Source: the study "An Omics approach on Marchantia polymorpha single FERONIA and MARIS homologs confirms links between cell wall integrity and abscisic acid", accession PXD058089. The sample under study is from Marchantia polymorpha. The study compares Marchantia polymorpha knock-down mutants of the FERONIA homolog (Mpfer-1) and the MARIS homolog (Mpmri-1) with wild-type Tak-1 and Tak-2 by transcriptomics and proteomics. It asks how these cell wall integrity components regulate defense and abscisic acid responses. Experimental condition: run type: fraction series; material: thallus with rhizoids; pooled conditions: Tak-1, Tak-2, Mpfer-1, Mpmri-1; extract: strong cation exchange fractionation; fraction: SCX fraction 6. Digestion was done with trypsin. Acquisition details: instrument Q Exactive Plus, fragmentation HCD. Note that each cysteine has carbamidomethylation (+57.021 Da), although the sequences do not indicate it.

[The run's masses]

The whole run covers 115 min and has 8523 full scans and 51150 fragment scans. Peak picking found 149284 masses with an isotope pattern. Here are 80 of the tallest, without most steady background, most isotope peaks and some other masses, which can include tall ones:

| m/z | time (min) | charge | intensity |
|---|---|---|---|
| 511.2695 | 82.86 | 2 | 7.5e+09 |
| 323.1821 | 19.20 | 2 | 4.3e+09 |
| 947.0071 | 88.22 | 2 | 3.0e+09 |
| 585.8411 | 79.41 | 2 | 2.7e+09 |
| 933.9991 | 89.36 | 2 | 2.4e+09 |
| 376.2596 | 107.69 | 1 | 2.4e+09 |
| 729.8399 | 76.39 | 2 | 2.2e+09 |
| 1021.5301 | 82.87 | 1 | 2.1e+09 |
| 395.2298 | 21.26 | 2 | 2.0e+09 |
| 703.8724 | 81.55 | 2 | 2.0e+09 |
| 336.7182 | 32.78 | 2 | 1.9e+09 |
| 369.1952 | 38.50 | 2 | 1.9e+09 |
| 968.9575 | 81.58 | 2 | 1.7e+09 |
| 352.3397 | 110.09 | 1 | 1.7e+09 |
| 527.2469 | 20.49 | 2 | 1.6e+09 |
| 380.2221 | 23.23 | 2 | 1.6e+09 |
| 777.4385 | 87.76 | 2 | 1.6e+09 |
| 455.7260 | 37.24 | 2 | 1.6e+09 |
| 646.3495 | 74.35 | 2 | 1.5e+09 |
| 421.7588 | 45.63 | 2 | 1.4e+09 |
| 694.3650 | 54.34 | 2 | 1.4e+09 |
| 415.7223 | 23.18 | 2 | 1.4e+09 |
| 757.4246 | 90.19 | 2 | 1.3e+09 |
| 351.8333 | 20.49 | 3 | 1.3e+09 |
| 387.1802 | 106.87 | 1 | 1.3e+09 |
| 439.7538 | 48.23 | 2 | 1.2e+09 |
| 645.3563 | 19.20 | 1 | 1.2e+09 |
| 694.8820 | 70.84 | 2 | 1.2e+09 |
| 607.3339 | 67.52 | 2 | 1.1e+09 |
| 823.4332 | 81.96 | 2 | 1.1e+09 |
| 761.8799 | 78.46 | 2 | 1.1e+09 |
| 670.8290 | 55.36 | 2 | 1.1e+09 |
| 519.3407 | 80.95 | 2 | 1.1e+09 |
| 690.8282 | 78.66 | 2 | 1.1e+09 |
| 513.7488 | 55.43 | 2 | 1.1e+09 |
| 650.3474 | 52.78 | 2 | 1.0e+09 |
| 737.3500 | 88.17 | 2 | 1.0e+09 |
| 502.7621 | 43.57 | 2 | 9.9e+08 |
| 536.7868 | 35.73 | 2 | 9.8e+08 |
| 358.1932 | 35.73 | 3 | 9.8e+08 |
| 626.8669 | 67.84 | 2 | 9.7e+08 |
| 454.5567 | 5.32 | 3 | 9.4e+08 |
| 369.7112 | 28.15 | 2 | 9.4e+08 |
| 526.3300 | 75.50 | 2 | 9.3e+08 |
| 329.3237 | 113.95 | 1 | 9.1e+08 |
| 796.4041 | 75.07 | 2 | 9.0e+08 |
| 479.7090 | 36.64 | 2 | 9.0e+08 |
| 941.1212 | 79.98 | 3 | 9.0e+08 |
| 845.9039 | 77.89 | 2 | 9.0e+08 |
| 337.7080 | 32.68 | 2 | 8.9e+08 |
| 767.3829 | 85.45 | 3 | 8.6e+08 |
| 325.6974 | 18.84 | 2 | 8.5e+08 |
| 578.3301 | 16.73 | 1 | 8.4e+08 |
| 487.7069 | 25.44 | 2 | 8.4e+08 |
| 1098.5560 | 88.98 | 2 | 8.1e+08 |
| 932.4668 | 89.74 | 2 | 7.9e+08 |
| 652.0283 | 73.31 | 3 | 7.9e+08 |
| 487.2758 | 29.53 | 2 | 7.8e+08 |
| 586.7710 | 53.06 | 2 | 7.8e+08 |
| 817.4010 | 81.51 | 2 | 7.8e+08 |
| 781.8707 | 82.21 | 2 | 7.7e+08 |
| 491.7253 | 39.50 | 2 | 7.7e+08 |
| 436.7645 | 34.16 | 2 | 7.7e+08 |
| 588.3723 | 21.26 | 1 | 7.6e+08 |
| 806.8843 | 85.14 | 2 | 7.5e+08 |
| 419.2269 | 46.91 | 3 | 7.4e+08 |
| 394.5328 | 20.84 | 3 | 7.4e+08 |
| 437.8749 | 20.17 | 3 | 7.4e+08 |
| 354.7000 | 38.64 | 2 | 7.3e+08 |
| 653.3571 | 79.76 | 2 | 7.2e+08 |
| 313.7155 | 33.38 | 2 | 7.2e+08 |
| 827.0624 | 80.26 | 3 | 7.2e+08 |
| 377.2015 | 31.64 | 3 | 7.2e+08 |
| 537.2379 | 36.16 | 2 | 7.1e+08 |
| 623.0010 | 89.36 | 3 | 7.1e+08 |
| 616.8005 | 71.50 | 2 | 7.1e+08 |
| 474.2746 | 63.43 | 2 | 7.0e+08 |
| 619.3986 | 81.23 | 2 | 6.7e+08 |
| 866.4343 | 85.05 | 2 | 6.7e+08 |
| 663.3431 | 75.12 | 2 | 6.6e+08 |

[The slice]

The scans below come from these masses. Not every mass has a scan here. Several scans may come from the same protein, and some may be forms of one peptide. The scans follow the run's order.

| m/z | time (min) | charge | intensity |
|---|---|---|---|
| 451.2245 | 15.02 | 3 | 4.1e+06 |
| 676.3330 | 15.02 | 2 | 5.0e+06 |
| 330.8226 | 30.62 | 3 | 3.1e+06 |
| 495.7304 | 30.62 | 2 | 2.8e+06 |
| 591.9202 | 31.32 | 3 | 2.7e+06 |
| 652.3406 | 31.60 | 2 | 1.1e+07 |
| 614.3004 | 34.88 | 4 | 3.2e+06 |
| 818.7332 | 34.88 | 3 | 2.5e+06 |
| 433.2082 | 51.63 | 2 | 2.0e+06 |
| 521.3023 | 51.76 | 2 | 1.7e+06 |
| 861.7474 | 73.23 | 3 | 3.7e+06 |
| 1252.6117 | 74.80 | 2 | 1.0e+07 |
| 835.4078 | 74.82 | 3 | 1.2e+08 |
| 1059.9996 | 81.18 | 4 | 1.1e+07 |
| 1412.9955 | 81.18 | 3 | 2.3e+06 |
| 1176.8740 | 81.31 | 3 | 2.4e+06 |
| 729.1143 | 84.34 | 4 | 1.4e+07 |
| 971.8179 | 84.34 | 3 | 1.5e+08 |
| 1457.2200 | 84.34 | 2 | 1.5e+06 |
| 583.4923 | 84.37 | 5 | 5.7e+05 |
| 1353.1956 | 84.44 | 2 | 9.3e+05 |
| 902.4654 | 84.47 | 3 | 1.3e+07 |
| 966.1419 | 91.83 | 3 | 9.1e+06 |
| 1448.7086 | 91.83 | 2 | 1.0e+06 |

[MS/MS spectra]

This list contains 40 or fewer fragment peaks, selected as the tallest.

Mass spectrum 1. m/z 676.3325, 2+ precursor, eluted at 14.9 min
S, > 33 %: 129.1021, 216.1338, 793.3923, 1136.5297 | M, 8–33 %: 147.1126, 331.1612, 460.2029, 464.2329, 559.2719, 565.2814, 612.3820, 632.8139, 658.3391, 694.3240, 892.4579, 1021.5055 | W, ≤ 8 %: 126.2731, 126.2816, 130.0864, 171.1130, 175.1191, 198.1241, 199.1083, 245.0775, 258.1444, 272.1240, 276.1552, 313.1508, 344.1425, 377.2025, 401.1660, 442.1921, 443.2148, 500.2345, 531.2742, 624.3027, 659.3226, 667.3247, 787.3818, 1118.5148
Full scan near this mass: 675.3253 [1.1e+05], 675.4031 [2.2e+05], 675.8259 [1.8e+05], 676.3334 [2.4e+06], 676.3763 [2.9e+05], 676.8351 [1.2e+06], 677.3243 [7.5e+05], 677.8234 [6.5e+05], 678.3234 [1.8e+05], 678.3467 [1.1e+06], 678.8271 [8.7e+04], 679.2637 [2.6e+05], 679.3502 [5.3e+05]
Annotation:
- y1, 147.11
- y2, 276.16
- y3, 377.20
- y4, 464.23
- y5, 565.28
- y6, 694.32
- y7, 793.39
- y8, 892.46
- y9, 1021.51
- y10, 1136.53
- y11(2+), 632.81
- b2, 216.13
- b3, 331.16
- b4, 460.20
- b5, 559.27
- b6, 658.34
- b7, 787.38
- y1-H2O, 129.10
- y1-NH3, 130.09
- y2-H2O, 258.14
- y10-H2O, 1118.51
- y11-NH3(2+), 624.30
- b2-H2O, 198.12
- b2-NH3, 199.11
- b3-H2O, 313.15
- b4-H2O, 442.19
- a5, 531.27
- parent-H2O(2+), 667.32
- DE internal, 245.08
- DEV internal, 344.14
- DEVV internal, 443.21
Candidate sequences:
- SKDEVVETSTEK [near certain, 99%]

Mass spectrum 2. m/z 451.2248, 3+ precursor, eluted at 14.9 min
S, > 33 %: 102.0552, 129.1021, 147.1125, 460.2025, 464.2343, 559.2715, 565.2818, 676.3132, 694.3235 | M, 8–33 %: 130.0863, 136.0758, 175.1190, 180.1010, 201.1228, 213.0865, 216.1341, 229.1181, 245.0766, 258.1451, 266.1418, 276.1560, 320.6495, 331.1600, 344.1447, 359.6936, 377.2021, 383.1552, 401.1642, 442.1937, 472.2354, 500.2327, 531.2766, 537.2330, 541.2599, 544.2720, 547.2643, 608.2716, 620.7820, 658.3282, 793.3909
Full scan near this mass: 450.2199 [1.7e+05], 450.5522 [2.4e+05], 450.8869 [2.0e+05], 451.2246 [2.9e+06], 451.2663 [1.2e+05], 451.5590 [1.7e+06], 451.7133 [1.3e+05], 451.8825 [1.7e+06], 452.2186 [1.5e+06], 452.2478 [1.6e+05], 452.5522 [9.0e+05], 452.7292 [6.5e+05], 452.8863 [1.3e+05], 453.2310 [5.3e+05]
Same neutral mass as scan 1, at another charge and at about the same time. The peaks in common include scan 1's b5, y1, y2, y3, y4, y5, y6 and y7.
Annotation:
- y1, 147.11
- y2, 276.16
- y3, 377.20
- y4, 464.23
- y5, 565.28
- y6, 694.32
- y7, 793.39
- b2, 216.13
- b3, 331.16
- b4, 460.20
- b5, 559.27
- y1-H2O, 129.10
- y1-NH3, 130.09
- y2-H2O, 258.15
- y3-H2O(2+), 180.10
- y6-H2O, 676.31
- b4-H2O, 442.19
- b5-H2O, 541.26
- a5, 531.28
- EV-CO internal, 201.12
- EV internal, 229.12
- DE internal, 245.08
- DEV internal, 344.14
- KDEV internal, 472.24
- imm(E), 102.06
Candidate sequences:
- SKDEVVETSTEK [near certain, 99%]

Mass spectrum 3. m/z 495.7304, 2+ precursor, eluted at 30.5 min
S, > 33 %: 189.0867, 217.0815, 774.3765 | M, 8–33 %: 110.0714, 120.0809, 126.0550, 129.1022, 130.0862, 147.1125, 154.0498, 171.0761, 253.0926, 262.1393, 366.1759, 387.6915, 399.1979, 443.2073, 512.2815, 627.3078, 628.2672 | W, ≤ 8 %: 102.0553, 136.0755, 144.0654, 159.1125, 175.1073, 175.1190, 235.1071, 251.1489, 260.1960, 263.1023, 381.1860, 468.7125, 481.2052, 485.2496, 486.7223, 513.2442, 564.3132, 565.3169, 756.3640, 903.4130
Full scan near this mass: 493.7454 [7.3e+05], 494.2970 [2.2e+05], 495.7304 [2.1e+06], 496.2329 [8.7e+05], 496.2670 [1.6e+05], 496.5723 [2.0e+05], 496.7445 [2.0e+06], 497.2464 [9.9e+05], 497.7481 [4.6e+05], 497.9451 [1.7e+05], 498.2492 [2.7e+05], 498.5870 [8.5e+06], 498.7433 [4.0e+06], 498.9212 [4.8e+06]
Annotation:
- y1, 147.11
- y2, 262.14
- y3, 399.20
- y4, 512.28
- y5, 627.31
- y6, 774.38
- y6(2+), 387.69
- y7, 903.41
- b2, 217.08
- y1-H2O, 129.10
- y1-NH3, 130.09
- y3-H2O, 381.19
- y6-H2O, 756.36
- y7-H2O(2+), 443.21
- a2, 189.09
- parent-H2O(2+), 486.72
- FD-CO internal, 235.11
- LH internal, 251.15
- HD internal, 253.09
- FD internal, 263.10
- DLH internal, 366.18
- DLHD internal, 481.21
- FDLH internal, 513.24
- imm(E), 102.06
- imm(H), 110.07
- imm(F), 120.08
Candidate sequences:
- SEFDLHDK [near certain, 99%]

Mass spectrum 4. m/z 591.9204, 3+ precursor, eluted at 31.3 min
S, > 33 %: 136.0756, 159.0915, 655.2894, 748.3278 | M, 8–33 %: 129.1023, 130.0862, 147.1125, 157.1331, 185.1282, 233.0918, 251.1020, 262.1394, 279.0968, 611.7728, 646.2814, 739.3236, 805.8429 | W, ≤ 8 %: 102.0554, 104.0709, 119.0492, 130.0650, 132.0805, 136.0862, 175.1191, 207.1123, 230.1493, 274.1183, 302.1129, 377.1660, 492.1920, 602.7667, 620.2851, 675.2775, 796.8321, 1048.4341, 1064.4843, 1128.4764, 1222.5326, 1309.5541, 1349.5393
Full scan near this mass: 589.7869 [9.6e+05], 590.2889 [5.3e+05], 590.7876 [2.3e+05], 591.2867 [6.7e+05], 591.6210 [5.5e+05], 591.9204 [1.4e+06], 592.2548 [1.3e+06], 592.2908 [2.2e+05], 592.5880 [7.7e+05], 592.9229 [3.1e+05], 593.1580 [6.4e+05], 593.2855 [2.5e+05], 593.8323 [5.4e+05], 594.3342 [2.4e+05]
Annotation:
- y1, 147.11
- y2, 262.14
- y3, 377.17
- y4, 492.19
- y5, 620.29
- y10, 1222.53
- y10(2+), 611.77
- y11(2+), 655.29
- y12(2+), 748.33
- y13(2+), 805.84
- b2, 279.10
- y1-H2O, 129.10
- y1-NH3, 130.09
- y10-H2O(2+), 602.77
- y11-H2O(2+), 646.28
- y12-H2O(2+), 739.32
- y13-H2O(2+), 796.83
- a2, 251.10
- WS internal, 274.12
- DW internal, 302.11
- imm(E), 102.06
- imm(Y), 136.08
- imm(W), 159.09
Candidate sequences:
- YDWSSEEEKKDDDK [near certain, 99%]

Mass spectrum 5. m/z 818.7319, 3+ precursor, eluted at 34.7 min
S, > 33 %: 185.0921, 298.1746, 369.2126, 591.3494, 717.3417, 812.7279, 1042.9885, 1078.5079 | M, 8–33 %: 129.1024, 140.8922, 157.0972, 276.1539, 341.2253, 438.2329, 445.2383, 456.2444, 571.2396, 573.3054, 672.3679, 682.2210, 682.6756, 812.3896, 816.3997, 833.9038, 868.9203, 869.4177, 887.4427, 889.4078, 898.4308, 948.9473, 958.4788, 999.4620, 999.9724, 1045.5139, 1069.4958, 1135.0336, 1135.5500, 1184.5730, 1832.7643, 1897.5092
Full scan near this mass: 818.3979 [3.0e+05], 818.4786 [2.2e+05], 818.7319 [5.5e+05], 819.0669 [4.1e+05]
Annotation:
- y2, 276.15
- y7, 717.34
- y8, 816.40
- y9, 887.44
- y10, 958.48
- y11, 1045.51
- y17(2+), 833.90
- y18(2+), 898.43
- y19(2+), 948.95
- y20(2+), 999.46
- y21(2+), 1042.99
- y22(2+), 1078.51
- y23(2+), 1135.03
- b2, 185.09
- b3, 298.17
- b4, 369.21
- b5, 456.24
- b12, 1184.57
- b18(2+), 868.92
- y1-H2O, 129.10
- y18-H2O(2+), 889.41
- y22-H2O(2+), 1069.50
- b5-H2O, 438.23
- a2, 157.10
- parent-H2O(3+), 812.39
- parent-NH3(3+), 812.73
- b18(2+) 13C, 869.42
- y20(2+) 13C, 999.97
Candidate sequences:
- SPIASTTEGPKDSHSAAVPAGSEEK as its M+1 isotope [near certain, 99%]

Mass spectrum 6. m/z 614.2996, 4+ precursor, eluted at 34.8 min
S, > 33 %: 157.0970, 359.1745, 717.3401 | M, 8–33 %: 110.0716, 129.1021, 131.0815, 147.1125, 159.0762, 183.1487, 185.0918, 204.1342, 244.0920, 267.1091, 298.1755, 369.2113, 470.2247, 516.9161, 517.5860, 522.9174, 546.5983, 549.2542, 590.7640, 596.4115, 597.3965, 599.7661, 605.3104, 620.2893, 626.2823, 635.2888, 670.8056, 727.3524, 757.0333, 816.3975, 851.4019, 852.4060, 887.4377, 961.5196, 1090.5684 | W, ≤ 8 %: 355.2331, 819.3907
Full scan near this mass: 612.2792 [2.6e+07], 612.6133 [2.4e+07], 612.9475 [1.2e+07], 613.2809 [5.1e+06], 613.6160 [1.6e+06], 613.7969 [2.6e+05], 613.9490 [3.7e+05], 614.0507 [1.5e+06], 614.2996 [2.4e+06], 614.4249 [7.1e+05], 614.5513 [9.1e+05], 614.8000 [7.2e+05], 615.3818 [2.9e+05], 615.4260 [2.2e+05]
Annotation:
- y1, 147.11
- y5, 549.25
- y6, 620.29
- y7, 717.34
- y7(2+), 359.17
- y8, 816.40
- y9, 887.44
- y23(3+), 757.03
- b2, 185.09
- b3, 298.18
- b4, 369.21
- b14(3+), 470.22
- b16(3+), 522.92
- b17(2+), 819.39
- b17(3+), 546.60
- y1-H2O, 129.10
- a2, 157.10
- AS-CO internal, 131.08
- AS internal, 159.08
- imm(H), 110.07
Candidate sequences:
- SPIASTTEGPKDSHSAAVPAGSEEK as its M+1 isotope [very likely, 90%]

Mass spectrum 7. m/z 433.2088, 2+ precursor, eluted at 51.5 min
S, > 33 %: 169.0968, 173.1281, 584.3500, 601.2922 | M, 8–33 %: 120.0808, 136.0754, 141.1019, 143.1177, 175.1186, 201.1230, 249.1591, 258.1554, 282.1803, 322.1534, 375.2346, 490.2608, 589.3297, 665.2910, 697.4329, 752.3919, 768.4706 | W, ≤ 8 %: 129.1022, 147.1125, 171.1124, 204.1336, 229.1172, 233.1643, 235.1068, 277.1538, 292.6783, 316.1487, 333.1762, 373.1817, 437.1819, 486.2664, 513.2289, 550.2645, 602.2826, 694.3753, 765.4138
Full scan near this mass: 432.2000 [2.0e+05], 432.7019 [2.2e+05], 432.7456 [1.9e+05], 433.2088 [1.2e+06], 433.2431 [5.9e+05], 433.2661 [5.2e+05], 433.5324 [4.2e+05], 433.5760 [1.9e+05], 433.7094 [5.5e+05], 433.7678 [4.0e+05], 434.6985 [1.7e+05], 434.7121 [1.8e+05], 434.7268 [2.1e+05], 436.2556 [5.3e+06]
Annotation:
- y1, 175.12
- y2, 322.15
- y3, 437.18
- y4, 550.26
- y5, 665.29
- b2, 201.12
- b3, 316.15
- y2-CH4SO, 258.16
- y3-CH4SO, 373.18
- y4-CH4SO, 486.27
- y5-CH4SO, 601.29
- a2, 173.13
Candidate sequences:
- SLDIDM[+15.9949]R [near certain, 99%]

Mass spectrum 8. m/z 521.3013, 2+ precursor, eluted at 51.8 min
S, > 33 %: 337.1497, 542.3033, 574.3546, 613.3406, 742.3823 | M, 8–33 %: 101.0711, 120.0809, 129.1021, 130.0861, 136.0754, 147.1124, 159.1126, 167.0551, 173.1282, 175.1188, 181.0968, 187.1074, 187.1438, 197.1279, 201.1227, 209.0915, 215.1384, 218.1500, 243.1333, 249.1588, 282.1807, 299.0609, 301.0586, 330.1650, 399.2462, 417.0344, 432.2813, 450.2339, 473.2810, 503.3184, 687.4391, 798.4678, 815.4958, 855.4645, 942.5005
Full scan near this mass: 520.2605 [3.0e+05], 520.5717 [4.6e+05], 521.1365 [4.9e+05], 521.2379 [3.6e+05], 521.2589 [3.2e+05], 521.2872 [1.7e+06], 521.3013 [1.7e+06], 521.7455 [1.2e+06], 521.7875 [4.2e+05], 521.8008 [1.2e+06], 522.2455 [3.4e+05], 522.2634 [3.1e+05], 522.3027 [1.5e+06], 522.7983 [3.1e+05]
Annotation:
- y1, 147.11
- y2, 218.15
- y4, 432.28
- y5, 503.32
- y6, 574.35
- y7, 687.44
- y8, 815.50
- y1-H2O, 129.10
- y1-NH3, 130.09
- y2-NH3, 201.12
- y8-NH3, 798.47
- y8-H2O(2+), 399.25
- b2-H2O, 209.09
- b3-H2O, 337.15
- b4-H2O, 450.23
- imm(Q), 101.07
Candidate sequences:
- EPQLAATLAK [near certain, 99%]

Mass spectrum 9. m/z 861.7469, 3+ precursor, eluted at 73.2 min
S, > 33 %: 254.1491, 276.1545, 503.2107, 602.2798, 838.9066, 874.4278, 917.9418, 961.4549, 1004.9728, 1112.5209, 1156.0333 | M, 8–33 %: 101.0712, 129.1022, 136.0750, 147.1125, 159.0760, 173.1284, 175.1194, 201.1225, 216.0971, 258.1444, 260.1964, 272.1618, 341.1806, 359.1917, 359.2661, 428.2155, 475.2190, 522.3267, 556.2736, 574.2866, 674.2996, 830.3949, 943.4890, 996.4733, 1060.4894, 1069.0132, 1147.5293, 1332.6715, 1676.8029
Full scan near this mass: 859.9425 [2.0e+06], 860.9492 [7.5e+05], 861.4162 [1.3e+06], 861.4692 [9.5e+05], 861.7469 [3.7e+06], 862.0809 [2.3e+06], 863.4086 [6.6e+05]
Annotation:
- y1, 147.11
- y2, 276.15
- y6, 674.30
- y7, 830.39
- y8, 943.49
- y11, 1332.67
- y15, 1676.80
- y15(2+), 838.91
- y16(2+), 874.43
- y17(2+), 917.94
- y18(2+), 961.45
- y19(2+), 1004.97
- y20(2+), 1069.01
- y21(2+), 1112.52
- y22(2+), 1156.03
- b2, 159.08
- b3, 272.16
- b4, 359.19
- b6, 574.29
- y1-H2O, 129.10
- y2-H2O, 258.14
- y20-NH3(2+), 1060.49
- y22-NH3(2+), 1147.53
- b3-H2O, 254.15
- b4-H2O, 341.18
- b5-H2O, 428.22
- b6-H2O, 556.27
- LS-CO internal, 173.13
- LS internal, 201.12
- SQ internal, 216.10
- imm(Q), 101.07
Candidate sequences:
- GTLSSQSSSAGSAEFEIIRGPEDEK as its M+1 isotope [near certain, 99%]

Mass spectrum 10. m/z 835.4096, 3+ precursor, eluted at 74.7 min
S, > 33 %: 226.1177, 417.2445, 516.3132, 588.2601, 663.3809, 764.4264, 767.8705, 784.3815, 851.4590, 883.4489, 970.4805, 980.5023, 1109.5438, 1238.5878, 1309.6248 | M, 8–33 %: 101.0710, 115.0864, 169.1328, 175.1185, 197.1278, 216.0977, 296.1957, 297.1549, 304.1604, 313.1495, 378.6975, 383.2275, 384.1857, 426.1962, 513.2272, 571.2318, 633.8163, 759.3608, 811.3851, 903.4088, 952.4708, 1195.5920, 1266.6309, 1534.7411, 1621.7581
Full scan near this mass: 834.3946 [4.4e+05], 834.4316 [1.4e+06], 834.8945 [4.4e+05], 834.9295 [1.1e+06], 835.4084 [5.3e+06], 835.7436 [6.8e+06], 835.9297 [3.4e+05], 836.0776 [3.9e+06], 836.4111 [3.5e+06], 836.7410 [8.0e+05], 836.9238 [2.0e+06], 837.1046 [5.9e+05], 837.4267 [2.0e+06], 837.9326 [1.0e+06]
Annotation:
- y1, 175.12
- y2, 304.16
- y3, 417.24
- y4, 516.31
- y5, 663.38
- y6, 764.43
- y7, 851.46
- y8, 980.50
- y9, 1109.54
- y10, 1238.59
- y11, 1309.62
- y13, 1534.74
- y13(2+), 767.87
- y14, 1621.76
- y14(2+), 811.39
- b5, 588.26
- b7, 784.38
- b8, 883.45
- b9, 970.48
- b11, 1195.59
- b12, 1266.63
- b12(2+), 633.82
- y13-NH3(2+), 759.36
- b5-NH3, 571.23
- b9-H2O, 952.47
- PV-CO internal, 169.13
- PV internal, 197.13
- SQ internal, 216.10
- QP internal, 226.12
- PVV internal, 296.20
- PQA internal, 297.15
- SQP internal, 313.15
- PVVS internal, 383.23
- SPQA internal, 384.19
- PQAE internal, 426.20
- imm(Q), 101.07
Candidate sequences:
- KEDSQPVVSPQAEEESTFVLER [near certain, 99%]

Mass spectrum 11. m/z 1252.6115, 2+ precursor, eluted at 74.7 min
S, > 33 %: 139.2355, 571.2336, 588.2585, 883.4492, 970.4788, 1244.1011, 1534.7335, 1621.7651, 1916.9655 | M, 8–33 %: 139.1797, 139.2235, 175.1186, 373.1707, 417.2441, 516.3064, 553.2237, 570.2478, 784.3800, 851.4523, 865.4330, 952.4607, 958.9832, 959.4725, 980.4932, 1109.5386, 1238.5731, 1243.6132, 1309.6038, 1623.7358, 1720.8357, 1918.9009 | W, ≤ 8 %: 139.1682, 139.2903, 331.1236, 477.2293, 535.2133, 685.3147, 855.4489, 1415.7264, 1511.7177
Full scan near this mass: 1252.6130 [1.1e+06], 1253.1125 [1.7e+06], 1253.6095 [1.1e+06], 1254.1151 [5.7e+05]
The same neutral mass as scan 10, at another charge and at about the same time. Recurring here: that scan's y4, y7, y8, y9, y10, y11, y13 and y14.
Annotation:
- y1, 175.12
- y3, 417.24
- y4, 516.31
- y7, 851.45
- y8, 980.49
- y9, 1109.54
- y10, 1238.57
- y11, 1309.60
- y13, 1534.73
- y14, 1621.77
- y15, 1720.84
- y17, 1916.97
- y17(2+), 958.98
- b3, 373.17
- b5, 588.26
- b6, 685.31
- b7, 784.38
- b8, 883.45
- b9, 970.48
- b5-H2O, 570.25
- b5-NH3, 571.23
- b8-H2O, 865.43
- b9-H2O, 952.46
- a8, 855.45
- parent-H2O(2+), 1243.61
- parent-NH3(2+), 1244.10
- DSQ internal, 331.12
Candidate sequences:
- KEDSQPVVSPQAEEESTFVLER [near certain, 99%]

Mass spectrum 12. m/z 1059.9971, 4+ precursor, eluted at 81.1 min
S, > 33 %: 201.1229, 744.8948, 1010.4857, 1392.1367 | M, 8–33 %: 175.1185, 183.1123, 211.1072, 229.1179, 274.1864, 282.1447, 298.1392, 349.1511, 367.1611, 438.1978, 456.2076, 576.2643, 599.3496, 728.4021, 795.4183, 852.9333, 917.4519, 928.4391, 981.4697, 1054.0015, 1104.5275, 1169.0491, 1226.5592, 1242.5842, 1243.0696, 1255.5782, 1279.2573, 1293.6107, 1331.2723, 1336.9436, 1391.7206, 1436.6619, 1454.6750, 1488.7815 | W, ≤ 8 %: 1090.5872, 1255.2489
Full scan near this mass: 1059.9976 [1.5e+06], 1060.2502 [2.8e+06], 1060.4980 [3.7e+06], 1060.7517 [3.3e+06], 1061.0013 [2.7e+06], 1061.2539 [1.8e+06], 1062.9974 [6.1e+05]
Annotation:
- y1, 175.12
- y2, 274.19
- y5, 599.35
- y9, 1090.59
- y12, 1391.72
- y13, 1488.78
- y13(2+), 744.89
- y14(2+), 795.42
- y15(2+), 852.93
- y16(2+), 917.45
- y18(2+), 1010.49
- y19(2+), 1054.00
- y20(2+), 1104.53
- y21(2+), 1169.05
- y22(2+), 1242.58
- y25(3+), 928.44
- y34(3+), 1255.25
- b2, 229.12
- b14, 1454.68
- b2-H2O, 211.11
- b3-H2O, 298.14
- b5-H2O, 456.21
- b14-H2O, 1436.66
- a2, 201.12
- PTTFE internal, 576.26
- y34(3+) 13C, 1255.58
Candidate sequences:
- EVSSASSDVIQHDVPTTFETSGEEDTPPGFAYKEPVEVR [very likely, 90%]

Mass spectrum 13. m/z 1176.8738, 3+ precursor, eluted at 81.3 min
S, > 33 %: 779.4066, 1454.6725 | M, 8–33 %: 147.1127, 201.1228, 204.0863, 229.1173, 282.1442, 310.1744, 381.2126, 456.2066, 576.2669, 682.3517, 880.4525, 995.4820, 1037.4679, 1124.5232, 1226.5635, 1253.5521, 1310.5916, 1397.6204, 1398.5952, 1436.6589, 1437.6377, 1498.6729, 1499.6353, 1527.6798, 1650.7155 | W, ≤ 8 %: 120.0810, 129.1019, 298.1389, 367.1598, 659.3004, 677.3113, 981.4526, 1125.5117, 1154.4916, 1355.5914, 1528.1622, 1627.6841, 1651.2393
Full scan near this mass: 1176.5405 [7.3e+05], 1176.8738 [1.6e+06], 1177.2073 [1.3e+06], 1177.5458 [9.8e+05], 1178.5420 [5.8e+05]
Annotation:
- y1, 147.11
- y2, 310.17
- y3, 381.21
- y6, 682.35
- y7, 779.41
- y8, 880.45
- y9, 995.48
- y10, 1124.52
- y11, 1253.55
- y12, 1310.59
- y13, 1397.62
- y14, 1498.67
- y19(2+), 1037.47
- y28(2+), 1527.68
- b2, 229.12
- b13, 1355.59
- b14, 1454.67
- y1-H2O, 129.10
- b3-H2O, 298.14
- b5-H2O, 456.21
- b14-H2O, 1436.66
- b14-NH3, 1437.64
- a2, 201.12
- PTTFE internal, 576.27
- PTTFET internal, 677.31
- imm(F), 120.08
Candidate sequences:
- EVSSASSDVIQHDVPTTFETSGEEDTPPGFAYK as its M+1 isotope [near certain, 99%]

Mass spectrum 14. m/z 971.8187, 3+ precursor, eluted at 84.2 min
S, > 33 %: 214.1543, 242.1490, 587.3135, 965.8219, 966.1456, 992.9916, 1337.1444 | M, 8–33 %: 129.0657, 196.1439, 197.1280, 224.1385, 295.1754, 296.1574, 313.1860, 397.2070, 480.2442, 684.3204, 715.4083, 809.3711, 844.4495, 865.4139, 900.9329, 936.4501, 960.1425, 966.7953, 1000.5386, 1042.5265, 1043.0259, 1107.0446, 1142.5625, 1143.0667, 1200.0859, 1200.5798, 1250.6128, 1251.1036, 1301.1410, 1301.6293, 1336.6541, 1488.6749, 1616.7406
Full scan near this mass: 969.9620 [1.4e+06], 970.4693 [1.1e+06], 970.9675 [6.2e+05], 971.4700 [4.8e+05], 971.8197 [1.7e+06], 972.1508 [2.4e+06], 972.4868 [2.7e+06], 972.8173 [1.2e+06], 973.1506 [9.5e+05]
Annotation:
- y5, 587.31
- y6, 715.41
- y7, 844.45
- y9, 1000.54
- y13, 1488.67
- y14, 1616.74
- y15(2+), 865.41
- y16(2+), 900.93
- y17(2+), 936.45
- y18(2+), 992.99
- y20(2+), 1107.04
- y21(2+), 1142.56
- y22(2+), 1200.09
- y23(2+), 1250.61
- y25(2+), 1336.65
- b2, 242.15
- b3, 313.19
- b2-H2O, 224.14
- b3-H2O, 295.18
- b3-NH3, 296.16
- b4-NH3, 397.21
- b7-NH3, 684.32
- a2, 214.15
- parent-NH3(3+), 966.15
- y21(2+) 13C, 1143.07
- y22(2+) 13C, 1200.58
- y23(2+) 13C, 1251.10
- y25(2+) 13C, 1337.14
Candidate sequences:
- QIATTDAEVLAALQDDEEGVEKPEVSR [near certain, 99%]

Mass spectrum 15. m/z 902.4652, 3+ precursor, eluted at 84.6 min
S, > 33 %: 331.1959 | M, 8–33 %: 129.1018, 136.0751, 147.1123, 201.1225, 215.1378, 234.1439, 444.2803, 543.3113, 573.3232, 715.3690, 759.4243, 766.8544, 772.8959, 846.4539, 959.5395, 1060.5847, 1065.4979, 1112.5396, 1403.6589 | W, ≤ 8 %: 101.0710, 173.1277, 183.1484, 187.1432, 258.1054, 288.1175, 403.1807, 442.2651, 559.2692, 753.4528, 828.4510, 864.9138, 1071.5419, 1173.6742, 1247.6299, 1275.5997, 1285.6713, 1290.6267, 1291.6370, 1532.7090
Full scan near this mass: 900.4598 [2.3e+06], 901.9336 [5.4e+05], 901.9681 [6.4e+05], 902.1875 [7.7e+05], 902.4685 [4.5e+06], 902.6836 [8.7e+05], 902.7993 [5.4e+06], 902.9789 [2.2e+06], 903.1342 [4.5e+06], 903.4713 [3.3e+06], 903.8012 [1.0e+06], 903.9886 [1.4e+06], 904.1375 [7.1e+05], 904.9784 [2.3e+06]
Annotation:
- y1, 147.11
- y2, 234.14
- y3, 331.20
- y4, 444.28
- y5, 573.32
- y7, 759.42
- y8, 846.45
- y9, 959.54
- y10, 1060.58
- y11, 1173.67
- b4, 442.27
- b5, 543.31
- b7, 753.45
- b10, 1112.54
- b11, 1275.60
- b12, 1403.66
- b13, 1532.71
- b13(2+), 766.85
- y1-H2O, 129.10
- y8-H2O, 828.45
- y12-NH3, 1285.67
- b15-H2O(2+), 864.91
- LS-CO internal, 173.13
- IT-CO internal, 187.14
- LS internal, 201.12
- IT internal, 215.14
- QE internal, 258.11
- SSVE internal, 403.18
- imm(Q), 101.07
- imm(Y), 136.08
Candidate sequences:
- KVVDTPIEDDYQEITLSSVEIPSK [near certain, 99%]

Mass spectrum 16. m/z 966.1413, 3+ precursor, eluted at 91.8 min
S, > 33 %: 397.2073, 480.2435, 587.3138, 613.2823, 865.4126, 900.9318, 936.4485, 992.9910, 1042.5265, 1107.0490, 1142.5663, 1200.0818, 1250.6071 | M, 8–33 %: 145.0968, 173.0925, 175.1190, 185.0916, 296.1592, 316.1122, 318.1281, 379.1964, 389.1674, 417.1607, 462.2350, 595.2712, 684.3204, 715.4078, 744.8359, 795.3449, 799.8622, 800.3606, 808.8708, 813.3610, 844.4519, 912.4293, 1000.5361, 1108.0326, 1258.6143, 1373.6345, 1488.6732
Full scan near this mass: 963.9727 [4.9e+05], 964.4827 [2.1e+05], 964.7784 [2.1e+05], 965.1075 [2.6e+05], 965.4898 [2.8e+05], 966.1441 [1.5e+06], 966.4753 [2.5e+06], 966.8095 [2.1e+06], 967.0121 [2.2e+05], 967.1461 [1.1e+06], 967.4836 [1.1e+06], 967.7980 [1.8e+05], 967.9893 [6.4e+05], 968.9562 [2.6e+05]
Relative to scan 14, the neutral mass is about 17.03 Da lighter. Shared peaks include scan 14's y15(2+), y16(2+), y17(2+), y18(2+), y20(2+), y21(2+), y22(2+) and y23(2+). Shifted by that mass: scan 14's b3 to 296.16.
Annotation:
- y1, 175.12
- y5, 587.31
- y6, 715.41
- y7, 844.45
- y9, 1000.54
- y11, 1258.61
- y13, 1488.67
- y13(2+), 744.84
- y14(2+), 808.87
- y15(2+), 865.41
- y16(2+), 900.93
- y17(2+), 936.45
- y18(2+), 992.99
- y19(2+), 1042.53
- y20(2+), 1107.05
- y21(2+), 1142.57
- y22(2+), 1200.08
- y23(2+), 1250.61
- b3, 296.16
- b4, 397.21
- b6, 613.28
- b7, 684.32
- b8, 813.36
- b9, 912.43
- y14-H2O(2+), 799.86
- y14-NH3(2+), 800.36
- b4-H2O, 379.20
- b5-H2O, 480.24
- b6-H2O, 595.27
- b8-H2O, 795.34
- AT-CO internal, 145.10
- AT internal, 173.09
- DAE internal, 316.11
- TTD internal, 318.13
- ATTD internal, 389.17
- TDAE internal, 417.16
Candidate sequences:
- [-17.0265]-QIATTDAEVLAALQDDEEGVEKPEVSR [near certain, 99%]

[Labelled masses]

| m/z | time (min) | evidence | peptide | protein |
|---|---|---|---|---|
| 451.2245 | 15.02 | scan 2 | SKDEVVETSTEK | Uncharacterized protein (A0A2R6WKH0) |
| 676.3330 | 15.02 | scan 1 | SKDEVVETSTEK | Uncharacterized protein (A0A2R6WKH0) |
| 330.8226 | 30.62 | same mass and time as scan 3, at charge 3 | SEFDLHDK | Uncharacterized protein (A0A2R6WKH0) |
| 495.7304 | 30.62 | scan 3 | SEFDLHDK | Uncharacterized protein (A0A2R6WKH0) |
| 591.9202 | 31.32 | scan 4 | YDWSSEEEKKDDDK | Uncharacterized protein (A0A2R6WKH0) |
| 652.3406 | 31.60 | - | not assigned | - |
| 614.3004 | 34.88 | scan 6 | SPIASTTEGPKDSHSAAVPAGSEEK as its M+1 isotope | Uncharacterized protein (A0A2R6WKH0) |
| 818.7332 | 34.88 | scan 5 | SPIASTTEGPKDSHSAAVPAGSEEK as its M+1 isotope | Uncharacterized protein (A0A2R6WKH0) |
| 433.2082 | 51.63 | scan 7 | SLDIDM[+15.9949]R | Uncharacterized protein (A0A2R6WKH0) |
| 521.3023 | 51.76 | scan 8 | EPQLAATLAK | Uncharacterized protein (A0A2R6WKH0) |
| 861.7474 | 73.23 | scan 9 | GTLSSQSSSAGSAEFEIIRGPEDEK as its M+1 isotope | Uncharacterized protein (A0A2R6WKH0) |
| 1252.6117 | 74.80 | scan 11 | KEDSQPVVSPQAEEESTFVLER | Uncharacterized protein (A0A2R6WKH0) |
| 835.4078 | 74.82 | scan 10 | KEDSQPVVSPQAEEESTFVLER | Uncharacterized protein (A0A2R6WKH0) |
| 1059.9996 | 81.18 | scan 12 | EVSSASSDVIQHDVPTTFETSGEEDTPPGFAYKEPVEVR | Uncharacterized protein (A0A2R6WKH0) |
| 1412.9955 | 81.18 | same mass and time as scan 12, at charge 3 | EVSSASSDVIQHDVPTTFETSGEEDTPPGFAYKEPVEVR | Uncharacterized protein (A0A2R6WKH0) |
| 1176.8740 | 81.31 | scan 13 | EVSSASSDVIQHDVPTTFETSGEEDTPPGFAYK as its M+1 isotope | Uncharacterized protein (A0A2R6WKH0) |
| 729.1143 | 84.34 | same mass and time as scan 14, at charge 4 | QIATTDAEVLAALQDDEEGVEKPEVSR | Uncharacterized protein (A0A2R6WKH0) |
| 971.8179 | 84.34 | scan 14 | QIATTDAEVLAALQDDEEGVEKPEVSR | Uncharacterized protein (A0A2R6WKH0) |
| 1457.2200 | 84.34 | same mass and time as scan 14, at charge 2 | QIATTDAEVLAALQDDEEGVEKPEVSR | Uncharacterized protein (A0A2R6WKH0) |
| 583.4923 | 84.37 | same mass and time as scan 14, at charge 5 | QIATTDAEVLAALQDDEEGVEKPEVSR | Uncharacterized protein (A0A2R6WKH0) |
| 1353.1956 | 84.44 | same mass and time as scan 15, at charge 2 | KVVDTPIEDDYQEITLSSVEIPSK | Uncharacterized protein (A0A2R6WKH0) |
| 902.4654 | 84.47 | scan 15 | KVVDTPIEDDYQEITLSSVEIPSK | Uncharacterized protein (A0A2R6WKH0) |
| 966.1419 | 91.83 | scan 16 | [-17.0265]-QIATTDAEVLAALQDDEEGVEKPEVSR | Uncharacterized protein (A0A2R6WKH0) |
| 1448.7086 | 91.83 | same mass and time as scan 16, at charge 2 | [-17.0265]-QIATTDAEVLAALQDDEEGVEKPEVSR | Uncharacterized protein (A0A2R6WKH0) |

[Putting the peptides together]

- Scans 1, 2, 3, 4, 5, 6, 7, 8, 9, 10, 11, 12, 13, 14, 15 and 16: 12 peptides of Uncharacterized protein (MARPO_0081s0068, A0A2R6WKH0). These scans cover residues 235-266, 270-276, 342-366, 391-404, 446-470, 513-536, 557-607, 686-693 and 699-725 of its 9934 residues.